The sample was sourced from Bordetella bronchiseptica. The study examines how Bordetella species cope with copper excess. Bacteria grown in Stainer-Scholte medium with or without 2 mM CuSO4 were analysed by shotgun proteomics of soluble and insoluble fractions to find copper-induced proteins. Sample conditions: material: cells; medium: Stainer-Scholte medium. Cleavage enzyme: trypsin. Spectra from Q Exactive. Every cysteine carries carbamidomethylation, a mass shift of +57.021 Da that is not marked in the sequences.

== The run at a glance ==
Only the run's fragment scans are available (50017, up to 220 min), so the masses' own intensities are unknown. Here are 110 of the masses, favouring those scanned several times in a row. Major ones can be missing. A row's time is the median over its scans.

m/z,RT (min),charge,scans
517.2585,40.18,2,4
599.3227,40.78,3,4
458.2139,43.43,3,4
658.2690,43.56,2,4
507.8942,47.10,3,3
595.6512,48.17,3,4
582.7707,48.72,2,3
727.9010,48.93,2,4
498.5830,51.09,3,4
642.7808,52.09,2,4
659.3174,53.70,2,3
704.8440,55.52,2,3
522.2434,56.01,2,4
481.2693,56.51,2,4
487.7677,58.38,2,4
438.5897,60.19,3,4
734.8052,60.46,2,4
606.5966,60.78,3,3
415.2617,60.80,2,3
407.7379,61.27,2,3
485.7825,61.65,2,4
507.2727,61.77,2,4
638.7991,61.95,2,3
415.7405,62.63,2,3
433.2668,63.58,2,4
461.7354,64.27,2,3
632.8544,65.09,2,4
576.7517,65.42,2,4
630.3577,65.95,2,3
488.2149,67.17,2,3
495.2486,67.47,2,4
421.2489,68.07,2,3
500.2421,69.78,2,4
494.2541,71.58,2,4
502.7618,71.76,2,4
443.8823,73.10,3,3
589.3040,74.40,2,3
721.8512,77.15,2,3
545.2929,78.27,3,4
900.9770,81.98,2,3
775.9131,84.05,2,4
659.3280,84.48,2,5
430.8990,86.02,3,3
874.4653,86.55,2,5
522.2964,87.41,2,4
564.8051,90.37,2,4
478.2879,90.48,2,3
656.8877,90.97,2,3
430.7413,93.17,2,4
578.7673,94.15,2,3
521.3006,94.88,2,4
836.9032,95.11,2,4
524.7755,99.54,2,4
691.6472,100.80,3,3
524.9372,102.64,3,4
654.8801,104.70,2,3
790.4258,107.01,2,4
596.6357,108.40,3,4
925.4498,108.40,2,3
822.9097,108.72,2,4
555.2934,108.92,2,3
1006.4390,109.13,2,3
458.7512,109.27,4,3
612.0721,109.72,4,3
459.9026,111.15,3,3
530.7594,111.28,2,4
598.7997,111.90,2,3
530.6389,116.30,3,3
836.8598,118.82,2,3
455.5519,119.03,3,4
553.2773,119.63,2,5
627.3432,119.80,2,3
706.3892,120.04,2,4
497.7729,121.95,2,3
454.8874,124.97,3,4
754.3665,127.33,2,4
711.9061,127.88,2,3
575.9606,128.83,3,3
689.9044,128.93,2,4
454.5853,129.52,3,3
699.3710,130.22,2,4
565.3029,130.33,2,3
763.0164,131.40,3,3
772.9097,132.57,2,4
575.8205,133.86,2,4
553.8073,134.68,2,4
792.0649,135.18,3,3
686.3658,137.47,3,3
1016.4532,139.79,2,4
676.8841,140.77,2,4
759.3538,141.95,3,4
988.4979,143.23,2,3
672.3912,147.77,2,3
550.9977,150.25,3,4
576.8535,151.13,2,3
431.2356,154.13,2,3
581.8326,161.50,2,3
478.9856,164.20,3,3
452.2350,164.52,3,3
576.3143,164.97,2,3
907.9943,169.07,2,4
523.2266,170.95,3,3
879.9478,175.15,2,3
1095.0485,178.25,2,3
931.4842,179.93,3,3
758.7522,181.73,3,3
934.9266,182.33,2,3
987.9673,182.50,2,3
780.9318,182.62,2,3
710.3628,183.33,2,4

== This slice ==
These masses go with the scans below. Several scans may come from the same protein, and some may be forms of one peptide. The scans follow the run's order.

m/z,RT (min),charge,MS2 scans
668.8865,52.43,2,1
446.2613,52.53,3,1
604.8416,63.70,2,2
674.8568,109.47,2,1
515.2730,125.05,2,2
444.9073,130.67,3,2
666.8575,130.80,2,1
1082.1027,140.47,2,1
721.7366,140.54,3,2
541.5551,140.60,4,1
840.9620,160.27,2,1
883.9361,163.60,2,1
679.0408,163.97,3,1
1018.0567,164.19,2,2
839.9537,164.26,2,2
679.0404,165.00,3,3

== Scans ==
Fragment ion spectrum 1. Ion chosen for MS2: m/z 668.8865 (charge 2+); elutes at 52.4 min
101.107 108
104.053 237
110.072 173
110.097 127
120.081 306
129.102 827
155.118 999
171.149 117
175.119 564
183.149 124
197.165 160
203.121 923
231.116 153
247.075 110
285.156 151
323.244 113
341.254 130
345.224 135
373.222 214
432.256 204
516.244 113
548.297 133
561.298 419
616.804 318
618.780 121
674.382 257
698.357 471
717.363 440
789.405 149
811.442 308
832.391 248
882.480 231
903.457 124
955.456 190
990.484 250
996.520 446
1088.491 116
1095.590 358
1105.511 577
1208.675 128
Peptide: KLVNALHSEAVR
Estimated confidence: 99%
Source protein: Lipoprotein, YaeC family (L490_4343, A0ABR4RLN1)
Matched peaks: [(175.119, "y1"), (698.357, "y6"), (996.520, "y9"), (561.298, "y5"), (1095.590, "y10"), (811.442, "y7"), (882.480, "y8"), (432.256, "b8++"), (110.072, "imm H"), (285.156, "internal VNA"), (345.224, "y3"), (548.297, "y10++"), (341.254, "b3"), (1208.675, "y11"), (323.244, "b3-H2O"), (101.107, "a1")]
Another precursor seems to contribute: VMDSNDIEKER (2+, m/z 668.31): b2 231.116, y5 674.382, y6 789.405, y7 903.457, y8 990.484, y9 1105.511

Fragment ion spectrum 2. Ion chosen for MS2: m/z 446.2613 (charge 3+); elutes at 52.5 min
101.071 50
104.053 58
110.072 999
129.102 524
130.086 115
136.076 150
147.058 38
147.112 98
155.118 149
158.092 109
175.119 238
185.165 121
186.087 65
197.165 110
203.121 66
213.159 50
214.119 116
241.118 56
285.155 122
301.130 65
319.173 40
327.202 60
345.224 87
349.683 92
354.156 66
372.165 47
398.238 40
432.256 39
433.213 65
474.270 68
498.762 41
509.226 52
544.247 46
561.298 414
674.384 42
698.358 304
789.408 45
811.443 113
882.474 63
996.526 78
The same neutral mass as scan 1, in a different charge state and at about the same time. Recurring here: that scan's b8++, y1, y3, y5, y6, y7, y8 and y9.
Peptide: KLVNALHSEAVR
Estimated confidence: 99%
Source protein: Lipoprotein, YaeC family (L490_4343, A0ABR4RLN1)
Matched peaks: [(110.072, "imm H"), (561.298, "y5"), (698.358, "y6"), (175.119, "y1"), (285.155, "internal VNA"), (185.165, "internal LV-CO"), (214.119, "internal VN"), (811.443, "y7"), (158.092, "y1-NH3"), (349.683, "y6++"), (345.224, "y3"), (996.526, "y9"), (474.270, "y4"), (186.087, "internal NA"), (882.474, "y8"), (327.202, "internal LVN"), (213.159, "internal LV"), (498.762, "y9++"), (398.238, "internal LVNA"), (432.256, "b8++")]

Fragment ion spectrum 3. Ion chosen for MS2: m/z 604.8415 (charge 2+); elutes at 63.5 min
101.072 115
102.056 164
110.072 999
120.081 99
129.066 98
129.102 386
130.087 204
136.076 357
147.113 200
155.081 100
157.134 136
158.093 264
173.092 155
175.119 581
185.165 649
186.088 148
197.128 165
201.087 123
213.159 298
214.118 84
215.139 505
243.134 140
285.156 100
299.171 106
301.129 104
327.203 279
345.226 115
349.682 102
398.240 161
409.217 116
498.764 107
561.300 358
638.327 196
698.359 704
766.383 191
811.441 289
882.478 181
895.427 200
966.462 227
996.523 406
Compared with scan 1, this peptide measures about 128.09 Da lighter. Recurring here: scan 1's y1, y3, y5, y6, y7, y8 and y9. Shifted by that mass: scan 1's b3 to 213.159 (b2 here).
Peptide: LVNALHSEAVR
Estimated confidence: 99%
Source protein: Lipoprotein, YaeC family (L490_4343, A0ABR4RLN1)
Matched peaks: [(110.072, "imm H"), (698.359, "y6"), (185.165, "a2"), (175.119, "y1"), (996.523, "y9"), (561.300, "y5"), (213.159, "b2"), (811.441, "y7"), (327.203, "b3"), (158.093, "y1-NH3"), (882.478, "y8"), (102.056, "imm E"), (398.240, "b4"), (173.092, "internal EA-CO"), (186.088, "internal NA"), (201.087, "internal EA"), (409.217, "internal ALHS"), (345.226, "y3"), (498.764, "y9++"), (299.171, "internal NAL"), (349.682, "y6++"), (285.156, "internal VNA"), (214.118, "internal VN")]

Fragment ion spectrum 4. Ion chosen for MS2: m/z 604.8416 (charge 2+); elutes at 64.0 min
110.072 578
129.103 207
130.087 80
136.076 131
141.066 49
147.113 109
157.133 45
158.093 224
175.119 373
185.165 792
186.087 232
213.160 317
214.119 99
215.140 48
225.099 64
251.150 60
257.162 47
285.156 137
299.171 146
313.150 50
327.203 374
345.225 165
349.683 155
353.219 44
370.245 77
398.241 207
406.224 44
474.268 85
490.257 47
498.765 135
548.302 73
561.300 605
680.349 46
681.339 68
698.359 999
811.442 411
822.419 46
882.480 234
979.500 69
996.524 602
Same precursor as scan 3. The peaks in common include scan 3's y3, y5, y6, y6++, y7, y8, y9 and y9++.
Peptide: LVNALHSEAVR
Estimated confidence: 99%
Source protein: Lipoprotein, YaeC family (L490_4343, A0ABR4RLN1)
Matched peaks: [(698.359, "y6"), (185.165, "a2"), (561.300, "y5"), (996.524, "y9"), (110.072, "imm H"), (811.442, "y7"), (327.203, "b3"), (175.119, "y1"), (213.160, "b2"), (882.480, "y8"), (186.087, "internal NA"), (158.093, "y1-NH3"), (398.241, "b4"), (345.225, "y3"), (349.683, "y6++"), (299.171, "internal NAL"), (285.156, "internal VNA"), (498.765, "y9++"), (214.119, "internal VN"), (474.268, "y4"), (370.245, "a4"), (548.302, "y10++"), (979.500, "y9-NH3"), (681.339, "y6-NH3"), (225.099, "internal HS"), (251.150, "internal LH"), (490.257, "y9-NH3++"), (257.162, "y2-NH3"), (680.349, "y6-H2O"), (406.224, "y7++")]

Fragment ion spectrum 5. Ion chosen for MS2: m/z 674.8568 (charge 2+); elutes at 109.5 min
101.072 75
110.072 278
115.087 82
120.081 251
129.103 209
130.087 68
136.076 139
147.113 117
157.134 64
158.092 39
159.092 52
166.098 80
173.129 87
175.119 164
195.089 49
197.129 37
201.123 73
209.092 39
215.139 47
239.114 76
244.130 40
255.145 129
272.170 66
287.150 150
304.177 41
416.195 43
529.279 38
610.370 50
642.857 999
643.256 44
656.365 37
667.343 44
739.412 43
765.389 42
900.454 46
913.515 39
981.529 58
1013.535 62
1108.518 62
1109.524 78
Peptide: FRELEAAM(ox)LPR
Estimated confidence: 90%
Source protein: Lipoprotein, YaeC family (L490_4343, A0ABR4RLN1)
Matched peaks: [(642.857, "prec-CH4SO++"), (120.081, "imm F"), (175.119, "y1"), (287.150, "b2-NH3"), (255.145, "y2-NH3"), (272.170, "y2"), (1013.535, "b9-CH4SO"), (610.370, "y6-CH4SO"), (900.454, "b8-CH4SO"), (416.195, "b3-NH3"), (739.412, "y7-CH4SO"), (304.177, "b2"), (158.092, "y1-NH3"), (529.279, "b4-NH3")]

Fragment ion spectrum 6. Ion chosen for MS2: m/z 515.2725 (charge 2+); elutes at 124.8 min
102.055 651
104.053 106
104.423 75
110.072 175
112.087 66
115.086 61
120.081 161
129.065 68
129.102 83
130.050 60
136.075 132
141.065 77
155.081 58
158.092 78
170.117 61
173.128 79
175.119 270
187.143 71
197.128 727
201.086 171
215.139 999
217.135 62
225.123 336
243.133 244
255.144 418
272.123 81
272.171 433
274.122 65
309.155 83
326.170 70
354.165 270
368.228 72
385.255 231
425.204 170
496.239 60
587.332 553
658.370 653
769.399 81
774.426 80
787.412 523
Peptide: ELEAAMLPR
Estimated confidence: 99%
Source protein: Lipoprotein, YaeC family (L490_4343, A0ABR4RLN1)
Matched peaks: [(215.139, "a2"), (658.370, "y6"), (102.055, "a1"), (587.332, "y5"), (787.412, "y7"), (272.171, "y2"), (255.144, "y2-NH3"), (225.123, "b2-H2O"), (175.119, "y1"), (354.165, "b3-H2O"), (243.133, "b2"), (385.255, "y3"), (201.086, "internal EA"), (425.204, "b4-H2O"), (104.053, "imm M"), (769.399, "y7-H2O"), (272.123, "internal EAA"), (158.092, "y1-NH3"), (368.228, "y3-NH3"), (112.087, "imm R-NH3"), (274.122, "internal AAM"), (496.239, "b5-H2O")]

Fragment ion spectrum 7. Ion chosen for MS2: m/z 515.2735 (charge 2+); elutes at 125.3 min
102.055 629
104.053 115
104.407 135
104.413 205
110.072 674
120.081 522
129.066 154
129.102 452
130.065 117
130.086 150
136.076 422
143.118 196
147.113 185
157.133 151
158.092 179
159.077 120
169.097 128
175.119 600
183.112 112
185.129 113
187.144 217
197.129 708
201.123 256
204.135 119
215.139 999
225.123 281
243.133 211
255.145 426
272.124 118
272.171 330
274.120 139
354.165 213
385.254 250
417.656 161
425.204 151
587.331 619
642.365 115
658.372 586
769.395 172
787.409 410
The same precursor as scan 6. Shared peaks include scan 6's b2, y1, y2, y3, y5, y6 and y7.
Peptide: ELEAAMLPR
Estimated confidence: 99%
Source protein: Lipoprotein, YaeC family (L490_4343, A0ABR4RLN1)
Matched peaks: [(215.139, "a2"), (102.055, "a1"), (587.331, "y5"), (175.119, "y1"), (658.372, "y6"), (255.145, "y2-NH3"), (787.409, "y7"), (272.171, "y2"), (225.123, "b2-H2O"), (385.254, "y3"), (354.165, "b3-H2O"), (243.133, "b2"), (158.092, "y1-NH3"), (769.395, "y7-H2O"), (425.204, "b4-H2O"), (274.120, "internal AAM"), (272.124, "internal EAA"), (104.053, "imm M")]

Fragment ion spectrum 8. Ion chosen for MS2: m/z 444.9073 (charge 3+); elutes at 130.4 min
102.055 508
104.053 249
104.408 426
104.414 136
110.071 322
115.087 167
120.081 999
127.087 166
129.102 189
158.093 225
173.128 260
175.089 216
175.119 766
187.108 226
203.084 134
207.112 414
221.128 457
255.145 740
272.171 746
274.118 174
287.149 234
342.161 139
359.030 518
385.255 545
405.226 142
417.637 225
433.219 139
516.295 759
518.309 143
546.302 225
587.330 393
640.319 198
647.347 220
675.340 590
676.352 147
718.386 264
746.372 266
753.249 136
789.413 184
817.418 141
Compared with scan 7, this peptide measures about 303.17 Da heavier. Recurring here: that scan's y1, y2, y3 and y5. Shifted by that mass: that scan's b2 to 546.302 (b4 here).
Peptide: FRELEAAMLPR
Estimated confidence: 99%
Source protein: Lipoprotein, YaeC family (L490_4343, A0ABR4RLN1)
Matched peaks: [(120.081, "imm F"), (175.119, "y1"), (516.295, "y4"), (272.171, "y2"), (255.145, "y2-NH3"), (675.340, "b5"), (385.255, "y3"), (102.055, "imm E"), (587.330, "y5"), (746.372, "b6"), (718.386, "a6"), (104.053, "imm M"), (287.149, "b2-NH3"), (158.093, "y1-NH3"), (546.302, "b4"), (647.347, "a5"), (175.089, "internal AM-CO"), (518.309, "a4"), (405.226, "a3"), (817.418, "b7"), (433.219, "b3"), (203.084, "internal AM")]

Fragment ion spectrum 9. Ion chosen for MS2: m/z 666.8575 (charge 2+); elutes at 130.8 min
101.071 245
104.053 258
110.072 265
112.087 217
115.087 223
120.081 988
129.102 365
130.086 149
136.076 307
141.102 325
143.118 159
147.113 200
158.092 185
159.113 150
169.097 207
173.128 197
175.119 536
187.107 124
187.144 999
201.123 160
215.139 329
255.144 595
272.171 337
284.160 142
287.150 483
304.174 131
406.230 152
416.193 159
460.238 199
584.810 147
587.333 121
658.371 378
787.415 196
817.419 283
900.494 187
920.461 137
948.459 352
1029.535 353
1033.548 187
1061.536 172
Same neutral mass as scan 8, in a different charge state and at about the same time. Shared peaks include scan 8's b7, y1, y2 and y5.
Peptide: FRELEAAMLPR
Estimated confidence: 99%
Source protein: Lipoprotein, YaeC family (L490_4343, A0ABR4RLN1)
Matched peaks: [(120.081, "imm F"), (255.144, "y2-NH3"), (175.119, "y1"), (287.150, "b2-NH3"), (658.371, "y6"), (1029.535, "y9"), (948.459, "b8"), (272.171, "y2"), (817.419, "b7"), (104.053, "imm M"), (112.087, "imm R-NH3"), (787.415, "y7"), (1033.548, "a9"), (900.494, "y8"), (158.092, "y1-NH3"), (1061.536, "b9"), (416.193, "b3-NH3"), (584.810, "y10-NH3++"), (920.461, "a8"), (304.174, "b2"), (587.333, "y5")]

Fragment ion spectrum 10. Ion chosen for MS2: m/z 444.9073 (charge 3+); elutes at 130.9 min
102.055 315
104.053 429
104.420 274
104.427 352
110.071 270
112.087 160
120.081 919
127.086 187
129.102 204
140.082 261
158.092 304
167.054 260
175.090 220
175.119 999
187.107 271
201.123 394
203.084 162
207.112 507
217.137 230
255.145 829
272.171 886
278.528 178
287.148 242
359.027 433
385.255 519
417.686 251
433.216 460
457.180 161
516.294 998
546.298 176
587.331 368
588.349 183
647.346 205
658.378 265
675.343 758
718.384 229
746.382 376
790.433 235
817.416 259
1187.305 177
The same precursor as scan 8. The peaks in common include that scan's b5, b6, b7, y1, y2, y3, y4 and y5.
Peptide: FRELEAAMLPR
Estimated confidence: 99%
Source protein: Lipoprotein, YaeC family (L490_4343, A0ABR4RLN1)
Matched peaks: [(175.119, "y1"), (516.294, "y4"), (120.081, "imm F"), (272.171, "y2"), (255.145, "y2-NH3"), (675.343, "b5"), (385.255, "y3"), (433.216, "b3"), (104.053, "imm M"), (746.382, "b6"), (587.331, "y5"), (102.055, "imm E"), (158.092, "y1-NH3"), (817.416, "b7"), (287.148, "b2-NH3"), (718.384, "a6"), (175.090, "internal AM-CO"), (647.346, "a5"), (546.298, "b4"), (203.084, "internal AM"), (112.087, "imm R-NH3")]

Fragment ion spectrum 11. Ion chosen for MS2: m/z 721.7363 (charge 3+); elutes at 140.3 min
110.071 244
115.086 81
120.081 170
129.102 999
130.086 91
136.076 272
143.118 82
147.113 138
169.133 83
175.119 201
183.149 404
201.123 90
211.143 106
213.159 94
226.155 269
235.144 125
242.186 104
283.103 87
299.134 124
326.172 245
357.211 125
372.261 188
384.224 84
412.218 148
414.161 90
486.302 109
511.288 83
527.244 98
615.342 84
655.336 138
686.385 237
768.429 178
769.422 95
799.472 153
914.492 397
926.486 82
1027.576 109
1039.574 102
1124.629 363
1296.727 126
Peptide: LKDPSNIVATPIDIAENPKK
Estimated confidence: 99%
Source protein: Lipoprotein, YaeC family (L490_4343, A0ABR4RLN1)
Matched peaks: [(129.102, "y1-H2O"), (183.149, "internal PI-CO"), (914.492, "y8"), (1124.629, "y10"), (226.155, "internal PK"), (326.172, "internal PID"), (686.385, "y6"), (372.261, "y3"), (768.429, "b7"), (799.472, "y7"), (412.218, "internal PSNI"), (147.113, "y1"), (655.336, "b6"), (1296.727, "y12"), (235.144, "y4-NH3++"), (357.211, "b3"), (299.134, "internal PSN"), (1027.576, "y9"), (486.302, "y4"), (211.143, "internal PI"), (242.186, "b2"), (1039.574, "b10"), (213.159, "internal IV"), (130.086, "y1-NH3"), (414.161, "internal DPSN"), (615.342, "y5"), (511.288, "b10-H2O++")]

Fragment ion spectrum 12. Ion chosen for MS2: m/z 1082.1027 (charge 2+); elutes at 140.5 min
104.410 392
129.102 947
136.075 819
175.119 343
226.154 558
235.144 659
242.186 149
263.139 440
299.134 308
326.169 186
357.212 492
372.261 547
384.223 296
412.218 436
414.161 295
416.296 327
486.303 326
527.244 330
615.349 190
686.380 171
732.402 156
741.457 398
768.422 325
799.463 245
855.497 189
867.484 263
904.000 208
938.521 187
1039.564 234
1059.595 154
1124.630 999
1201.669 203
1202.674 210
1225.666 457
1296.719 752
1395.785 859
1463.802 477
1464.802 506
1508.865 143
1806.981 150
Same neutral mass as scan 11, in a different charge state and at about the same time. The peaks in common include that scan's b10, y3, y4, y5, y6, y7, y10 and y12.
Peptide: LKDPSNIVATPIDIAENPKK
Estimated confidence: 99%
Source protein: Lipoprotein, YaeC family (L490_4343, A0ABR4RLN1)
Matched peaks: [(1124.630, "y10"), (129.102, "y1-H2O"), (1395.785, "y13"), (1296.719, "y12"), (226.154, "internal PK"), (372.261, "y3"), (357.212, "b3"), (1225.666, "y11"), (412.218, "internal PSNI"), (486.303, "y4"), (768.422, "b7"), (299.134, "internal PSN"), (414.161, "internal DPSN"), (867.484, "b8"), (799.463, "y7"), (1039.564, "b10"), (904.000, "y17++"), (615.349, "y5"), (938.521, "b9"), (326.169, "internal PID"), (686.380, "y6"), (1806.981, "y17"), (242.186, "b2"), (1508.865, "y14")]

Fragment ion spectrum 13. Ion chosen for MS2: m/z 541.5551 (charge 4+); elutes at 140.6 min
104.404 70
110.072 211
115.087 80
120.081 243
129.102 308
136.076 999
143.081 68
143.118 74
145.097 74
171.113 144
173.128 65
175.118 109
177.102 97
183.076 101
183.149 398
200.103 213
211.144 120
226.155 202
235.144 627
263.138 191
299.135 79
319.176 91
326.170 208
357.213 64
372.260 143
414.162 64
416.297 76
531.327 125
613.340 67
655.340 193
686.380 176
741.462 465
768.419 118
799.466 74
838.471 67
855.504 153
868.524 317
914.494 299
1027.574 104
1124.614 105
The same neutral mass as scan 12, in a different charge state and at about the same time. Shared peaks include that scan's b3, b7, y3, y6, y7 and y10.
Peptide: LKDPSNIVATPIDIAENPKK
Estimated confidence: 99%
Source protein: Lipoprotein, YaeC family (L490_4343, A0ABR4RLN1)
Matched peaks: [(235.144, "y4-NH3++"), (129.102, "y1-H2O"), (914.494, "y8"), (326.170, "internal PID"), (655.340, "b6"), (686.380, "y6"), (372.260, "y3"), (768.419, "b7"), (1124.614, "y10"), (1027.574, "y9"), (299.135, "internal PSN"), (799.466, "y7"), (613.340, "y11++"), (357.213, "b3"), (414.162, "internal DPSN")]

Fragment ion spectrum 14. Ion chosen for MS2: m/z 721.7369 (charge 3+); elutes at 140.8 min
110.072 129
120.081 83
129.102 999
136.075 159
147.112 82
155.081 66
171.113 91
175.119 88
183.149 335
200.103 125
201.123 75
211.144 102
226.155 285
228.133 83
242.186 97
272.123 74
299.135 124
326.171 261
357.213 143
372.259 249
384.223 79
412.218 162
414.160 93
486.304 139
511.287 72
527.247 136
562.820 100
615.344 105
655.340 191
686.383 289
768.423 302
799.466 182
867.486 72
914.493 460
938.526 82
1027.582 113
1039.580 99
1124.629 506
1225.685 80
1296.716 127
Same precursor as scan 11. The peaks in common include scan 11's y4, y5, y6, y7, y8, y9, y10 and y12.
Peptide: LKDPSNIVATPIDIAENPKK
Estimated confidence: 99%
Source protein: Lipoprotein, YaeC family (L490_4343, A0ABR4RLN1)
Matched peaks: [(129.102, "y1-H2O"), (1124.629, "y10"), (914.493, "y8"), (183.149, "internal PI-CO"), (768.423, "b7"), (686.383, "y6"), (226.155, "internal PK"), (326.171, "internal PID"), (372.259, "y3"), (655.340, "b6"), (799.466, "y7"), (412.218, "internal PSNI"), (357.213, "b3"), (486.304, "y4"), (1296.716, "y12"), (299.135, "internal PSN"), (1027.582, "y9"), (615.344, "y5"), (211.144, "internal PI"), (562.820, "y10++"), (1039.580, "b10"), (242.186, "b2"), (414.160, "internal DPSN"), (171.113, "internal VA"), (228.133, "internal NI"), (938.526, "b9"), (147.112, "y1"), (1225.685, "y11"), (867.486, "b8"), (511.287, "b10-H2O++")]

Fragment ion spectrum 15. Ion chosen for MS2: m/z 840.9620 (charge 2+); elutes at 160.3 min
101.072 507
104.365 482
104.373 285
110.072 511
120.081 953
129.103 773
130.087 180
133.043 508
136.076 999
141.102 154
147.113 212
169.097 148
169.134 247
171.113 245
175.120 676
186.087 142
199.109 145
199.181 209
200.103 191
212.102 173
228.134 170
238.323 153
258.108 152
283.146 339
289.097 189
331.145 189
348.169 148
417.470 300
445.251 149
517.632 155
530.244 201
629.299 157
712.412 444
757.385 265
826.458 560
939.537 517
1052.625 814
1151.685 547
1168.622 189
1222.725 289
Peptide: LGCQAVLLNPAVQAAR
Estimated confidence: 99%
Source protein: N-acetyltransferase YedL (L490_4217, A0ABR4RIH5)
Matched peaks: [(1052.625, "y10"), (175.120, "y1"), (826.458, "y8"), (1151.685, "y11"), (939.537, "y9"), (133.043, "imm C(cam)"), (101.072, "imm Q"), (712.412, "y7"), (1222.725, "y12"), (171.113, "b2"), (530.244, "b5"), (331.145, "b3"), (629.299, "b6"), (445.251, "y4")]

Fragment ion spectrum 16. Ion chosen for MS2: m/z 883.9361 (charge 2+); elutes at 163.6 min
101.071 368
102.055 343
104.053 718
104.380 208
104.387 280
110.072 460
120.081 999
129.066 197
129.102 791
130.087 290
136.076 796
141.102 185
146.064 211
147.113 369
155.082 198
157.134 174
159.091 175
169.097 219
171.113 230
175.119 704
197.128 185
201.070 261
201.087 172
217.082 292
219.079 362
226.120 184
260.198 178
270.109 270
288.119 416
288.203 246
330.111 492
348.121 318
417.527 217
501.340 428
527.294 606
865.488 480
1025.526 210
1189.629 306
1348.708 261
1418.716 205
Peptide: GLAGQ(deam)WQCPQLPASPR
Estimated confidence: 35%
Other possibilities: GLAGQWQ(deam)CPQLPASPR, probability 30%
Source protein: N-acetyltransferase YedL (L490_4217, A0ABR4RIH5), if the peptide is right
Matched peaks (best match): [(175.119, "y1"), (527.294, "y5"), (865.488, "y8"), (101.071, "imm Q"), (171.113, "b2"), (1025.526, "y9"), (159.091, "imm W")]

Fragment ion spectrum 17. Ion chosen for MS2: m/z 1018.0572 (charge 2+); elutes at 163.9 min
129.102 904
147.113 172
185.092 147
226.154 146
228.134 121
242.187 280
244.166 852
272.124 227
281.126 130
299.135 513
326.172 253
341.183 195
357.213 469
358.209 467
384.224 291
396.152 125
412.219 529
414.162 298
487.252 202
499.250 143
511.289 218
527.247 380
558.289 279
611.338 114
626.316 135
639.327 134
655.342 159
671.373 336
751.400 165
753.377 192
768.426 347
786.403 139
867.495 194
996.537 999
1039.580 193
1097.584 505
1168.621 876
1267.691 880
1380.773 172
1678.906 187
Compared with scan 11, the neutral mass is about 128.09 Da lighter. The peaks in common include that scan's b2, b3, b6, b7, b10 and y1. Moved by the same mass: that scan's y3 to 244.166 (y2 here), y4 to 358.209 (y3 here), y5 to 487.252 (y4 here), y6 to 558.289 (y5 here), y7 to 671.373 (y6 here).
Peptide: LKDPSNIVATPIDIAENPK
Estimated confidence: 99%
Source protein: Lipoprotein, YaeC family (L490_4343, A0ABR4RLN1)
Matched peaks: [(996.537, "y9"), (129.102, "y1-H2O"), (1267.691, "y12"), (1168.621, "y11"), (244.166, "y2"), (412.219, "internal PSNI"), (299.135, "internal PSN"), (1097.584, "y10"), (357.213, "b3"), (358.209, "y3"), (768.426, "b7"), (671.373, "y6"), (414.162, "internal DPSN"), (242.187, "b2"), (558.289, "y5"), (326.172, "internal PID"), (511.289, "b10-H2O++"), (487.252, "y4"), (341.183, "y3-NH3"), (867.495, "b8"), (1039.580, "b10"), (1678.906, "y16"), (147.113, "y1"), (1380.773, "y13"), (751.400, "b7-NH3"), (655.342, "b6"), (185.092, "internal PS"), (226.154, "y2-H2O"), (786.403, "y7"), (281.126, "internal PSN-H2O"), (228.134, "internal NI")]

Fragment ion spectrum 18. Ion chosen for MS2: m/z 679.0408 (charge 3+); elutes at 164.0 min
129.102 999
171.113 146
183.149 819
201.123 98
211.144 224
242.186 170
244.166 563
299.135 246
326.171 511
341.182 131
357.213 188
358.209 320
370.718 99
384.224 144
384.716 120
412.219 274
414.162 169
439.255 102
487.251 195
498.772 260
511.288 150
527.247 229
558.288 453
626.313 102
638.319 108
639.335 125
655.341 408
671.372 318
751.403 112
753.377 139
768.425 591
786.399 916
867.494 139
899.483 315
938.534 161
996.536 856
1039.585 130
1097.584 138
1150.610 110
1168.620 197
The same neutral mass as scan 17, in a different charge state and at about the same time. The peaks in common include that scan's y3, y4, y5, y6, y7, y9, y10 and y11.
Peptide: LKDPSNIVATPIDIAENPK
Estimated confidence: 99%
Source protein: Lipoprotein, YaeC family (L490_4343, A0ABR4RLN1)
Matched peaks: [(129.102, "y1-H2O"), (786.399, "y7"), (996.536, "y9"), (183.149, "internal PI-CO"), (768.425, "b7"), (244.166, "y2"), (326.171, "internal PID"), (558.288, "y5"), (655.341, "b6"), (358.209, "y3"), (671.372, "y6"), (899.483, "y8"), (412.219, "internal PSNI"), (498.772, "y9++"), (299.135, "internal PSN"), (211.144, "internal PI"), (1168.620, "y11"), (487.251, "y4"), (357.213, "b3"), (242.186, "b2"), (414.162, "internal DPSN"), (938.534, "b9"), (511.288, "b10-H2O++"), (171.113, "internal VA"), (867.494, "b8"), (1097.584, "y10"), (341.182, "y3-NH3"), (1039.585, "b10"), (639.335, "internal PIDIAE"), (384.716, "b7++"), (751.403, "b7-NH3"), (1150.610, "y11-H2O"), (638.319, "b6-NH3"), (439.255, "internal PIDI")]

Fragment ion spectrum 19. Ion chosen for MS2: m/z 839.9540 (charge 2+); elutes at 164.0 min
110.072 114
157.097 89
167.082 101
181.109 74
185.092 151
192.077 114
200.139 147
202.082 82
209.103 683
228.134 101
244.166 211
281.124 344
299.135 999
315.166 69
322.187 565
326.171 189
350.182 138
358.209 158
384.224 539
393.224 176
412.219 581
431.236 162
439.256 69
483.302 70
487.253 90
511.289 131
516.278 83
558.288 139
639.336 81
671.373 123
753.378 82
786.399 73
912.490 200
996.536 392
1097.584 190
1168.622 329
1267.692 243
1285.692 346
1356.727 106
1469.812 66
Against scan 17, this peptide measures about 356.21 Da lighter. Shared peaks include scan 17's y4, y5, y6, y7, y9, y10, y11 and y12. Moved by the same mass: scan 17's b6 to 299.135 (b3 here), b7 to 412.219 (b4 here), b8 to 511.289 (b5 here).
Peptide: PSNIVATPIDIAENPK
Estimated confidence: 99%
Source protein: Lipoprotein, YaeC family (L490_4343, A0ABR4RLN1)
Matched peaks: [(299.135, "b3"), (412.219, "b4"), (384.224, "a4"), (996.536, "y9"), (281.124, "b3-H2O"), (1168.622, "y11"), (1267.692, "y12"), (244.166, "y2"), (1097.584, "y10"), (326.171, "internal PID"), (358.209, "y3"), (185.092, "b2"), (200.139, "internal NI-CO"), (558.288, "y5"), (511.289, "b5"), (671.373, "y6"), (228.134, "internal NI"), (167.082, "b2-H2O"), (487.253, "y4"), (157.097, "a2"), (202.082, "internal SN"), (639.336, "internal PIDIAE"), (786.399, "y7"), (315.166, "internal SNI"), (439.256, "internal PIDI")]

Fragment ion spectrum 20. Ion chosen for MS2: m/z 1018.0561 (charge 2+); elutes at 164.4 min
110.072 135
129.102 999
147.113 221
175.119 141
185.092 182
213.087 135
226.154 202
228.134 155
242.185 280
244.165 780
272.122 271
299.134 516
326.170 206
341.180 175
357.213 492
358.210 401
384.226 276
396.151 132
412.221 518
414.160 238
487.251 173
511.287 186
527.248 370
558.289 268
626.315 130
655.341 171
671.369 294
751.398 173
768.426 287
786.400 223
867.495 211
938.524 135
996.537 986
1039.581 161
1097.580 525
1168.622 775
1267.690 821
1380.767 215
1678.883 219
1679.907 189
The same precursor as scan 17. Shared peaks include scan 17's y6, y7, y9, y10, y11, y12, y13 and y16.
Peptide: LKDPSNIVATPIDIAENPK
Estimated confidence: 99%
Source protein: Lipoprotein, YaeC family (L490_4343, A0ABR4RLN1)
Matched peaks: [(129.102, "y1-H2O"), (996.537, "y9"), (1267.690, "y12"), (244.165, "y2"), (1168.622, "y11"), (1097.580, "y10"), (412.221, "internal PSNI"), (299.134, "internal PSN"), (357.213, "b3"), (358.210, "y3"), (671.369, "y6"), (768.426, "b7"), (242.185, "b2"), (558.289, "y5"), (414.160, "internal DPSN"), (786.400, "y7"), (147.113, "y1"), (1678.883, "y16"), (1380.767, "y13"), (867.495, "b8"), (326.170, "internal PID"), (226.154, "y2-H2O"), (511.287, "b10-H2O++"), (185.092, "internal PS"), (341.180, "y3-NH3"), (487.251, "y4"), (751.398, "b7-NH3"), (655.341, "b6"), (1039.581, "b10"), (228.134, "internal NI"), (938.524, "b9"), (213.087, "internal DP")]

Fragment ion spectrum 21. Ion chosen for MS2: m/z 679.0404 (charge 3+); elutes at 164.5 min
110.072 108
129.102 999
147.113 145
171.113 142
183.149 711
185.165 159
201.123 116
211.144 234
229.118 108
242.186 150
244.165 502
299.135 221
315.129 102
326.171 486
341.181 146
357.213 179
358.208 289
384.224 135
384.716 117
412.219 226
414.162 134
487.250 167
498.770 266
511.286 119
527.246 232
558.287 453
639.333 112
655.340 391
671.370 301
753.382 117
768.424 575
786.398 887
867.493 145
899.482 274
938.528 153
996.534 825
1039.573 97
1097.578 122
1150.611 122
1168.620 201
Same neutral mass as scan 17, at another charge. Shared peaks include that scan's y3, y4, y5, y6, y7, y9, y10 and y11.
Peptide: LKDPSNIVATPIDIAENPK
Estimated confidence: 99%
Source protein: Lipoprotein, YaeC family (L490_4343, A0ABR4RLN1)
Matched peaks: [(129.102, "y1-H2O"), (786.398, "y7"), (996.534, "y9"), (183.149, "internal PI-CO"), (768.424, "b7"), (244.165, "y2"), (326.171, "internal PID"), (558.287, "y5"), (655.340, "b6"), (671.370, "y6"), (358.208, "y3"), (899.482, "y8"), (498.770, "y9++"), (211.144, "internal PI"), (412.219, "internal PSNI"), (299.135, "internal PSN"), (1168.620, "y11"), (357.213, "b3"), (487.250, "y4"), (938.528, "b9"), (242.186, "b2"), (341.181, "y3-NH3"), (147.113, "y1"), (867.493, "b8"), (171.113, "internal VA"), (414.162, "internal DPSN"), (1150.611, "y11-H2O"), (1097.578, "y10"), (511.286, "b10-H2O++"), (384.716, "b7++"), (201.123, "internal ID-CO"), (639.333, "internal PIDIAE"), (229.118, "internal ID"), (315.129, "internal AEN"), (1039.573, "b10")]

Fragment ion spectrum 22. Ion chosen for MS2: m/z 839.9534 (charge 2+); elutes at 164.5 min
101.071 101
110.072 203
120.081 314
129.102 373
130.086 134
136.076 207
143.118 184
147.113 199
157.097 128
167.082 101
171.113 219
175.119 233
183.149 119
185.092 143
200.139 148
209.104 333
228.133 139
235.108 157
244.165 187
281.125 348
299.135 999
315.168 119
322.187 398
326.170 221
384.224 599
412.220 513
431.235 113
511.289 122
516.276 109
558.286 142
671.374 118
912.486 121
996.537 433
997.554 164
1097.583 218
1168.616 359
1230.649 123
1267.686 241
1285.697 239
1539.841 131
Same precursor as scan 19. Recurring here: scan 19's b5, y2, y5, y6, y9, y10, y11 and y12.
Peptide: PSNIVATPIDIAENPK
Estimated confidence: 99%
Source protein: Lipoprotein, YaeC family (L490_4343, A0ABR4RLN1)
Matched peaks: [(299.135, "b3"), (384.224, "a4"), (412.220, "b4"), (996.537, "y9"), (129.102, "y1-H2O"), (1168.616, "y11"), (281.125, "b3-H2O"), (1267.686, "y12"), (326.170, "internal PID"), (171.113, "internal VA"), (1097.583, "y10"), (147.113, "y1"), (244.165, "y2"), (143.118, "internal VA-CO"), (200.139, "internal NI-CO"), (185.092, "b2"), (558.286, "y5"), (228.133, "internal NI"), (130.086, "y1-NH3"), (157.097, "a2"), (511.289, "b5"), (315.168, "internal SNI"), (671.374, "y6"), (167.082, "b2-H2O")]

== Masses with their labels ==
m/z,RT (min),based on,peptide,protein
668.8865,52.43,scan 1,KLVNALHSEAVR,"Lipoprotein, YaeC family (A0ABR4RLN1)"
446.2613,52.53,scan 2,KLVNALHSEAVR,"Lipoprotein, YaeC family (A0ABR4RLN1)"
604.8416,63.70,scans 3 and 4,LVNALHSEAVR,"Lipoprotein, YaeC family (A0ABR4RLN1)"
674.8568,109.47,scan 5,FRELEAAM(ox)LPR,"Lipoprotein, YaeC family (A0ABR4RLN1)"
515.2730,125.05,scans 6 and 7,ELEAAMLPR,"Lipoprotein, YaeC family (A0ABR4RLN1)"
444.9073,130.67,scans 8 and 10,FRELEAAMLPR,"Lipoprotein, YaeC family (A0ABR4RLN1)"
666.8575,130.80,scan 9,FRELEAAMLPR,"Lipoprotein, YaeC family (A0ABR4RLN1)"
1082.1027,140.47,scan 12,LKDPSNIVATPIDIAENPKK,"Lipoprotein, YaeC family (A0ABR4RLN1)"
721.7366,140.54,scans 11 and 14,LKDPSNIVATPIDIAENPKK,"Lipoprotein, YaeC family (A0ABR4RLN1)"
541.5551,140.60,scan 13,LKDPSNIVATPIDIAENPKK,"Lipoprotein, YaeC family (A0ABR4RLN1)"
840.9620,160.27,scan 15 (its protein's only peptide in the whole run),LGCQAVLLNPAVQAAR,N-acetyltransferase YedL (A0ABR4RIH5) (rests on one peptide)
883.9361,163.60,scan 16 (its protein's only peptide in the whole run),GLAGQ(deam)WQCPQLPASPR (only a guess),"N-acetyltransferase YedL (A0ABR4RIH5), if the peptide is right (rests on one peptide)"
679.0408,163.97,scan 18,LKDPSNIVATPIDIAENPK,"Lipoprotein, YaeC family (A0ABR4RLN1)"
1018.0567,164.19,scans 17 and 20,LKDPSNIVATPIDIAENPK,"Lipoprotein, YaeC family (A0ABR4RLN1)"
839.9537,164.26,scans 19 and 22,PSNIVATPIDIAENPK,"Lipoprotein, YaeC family (A0ABR4RLN1)"
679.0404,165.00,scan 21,LKDPSNIVATPIDIAENPK,"Lipoprotein, YaeC family (A0ABR4RLN1)"

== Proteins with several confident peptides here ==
- Scans 1, 2, 3, 4, 5, 6, 7, 8, 9, 10, 11, 12, 13, 14, 17, 18, 19, 20, 21 and 22: 7 peptides of Lipoprotein, YaeC family (L490_4343, A0ABR4RLN1). These scans cover residues 148-167, 170-180 and 234-245 of its 260 residues.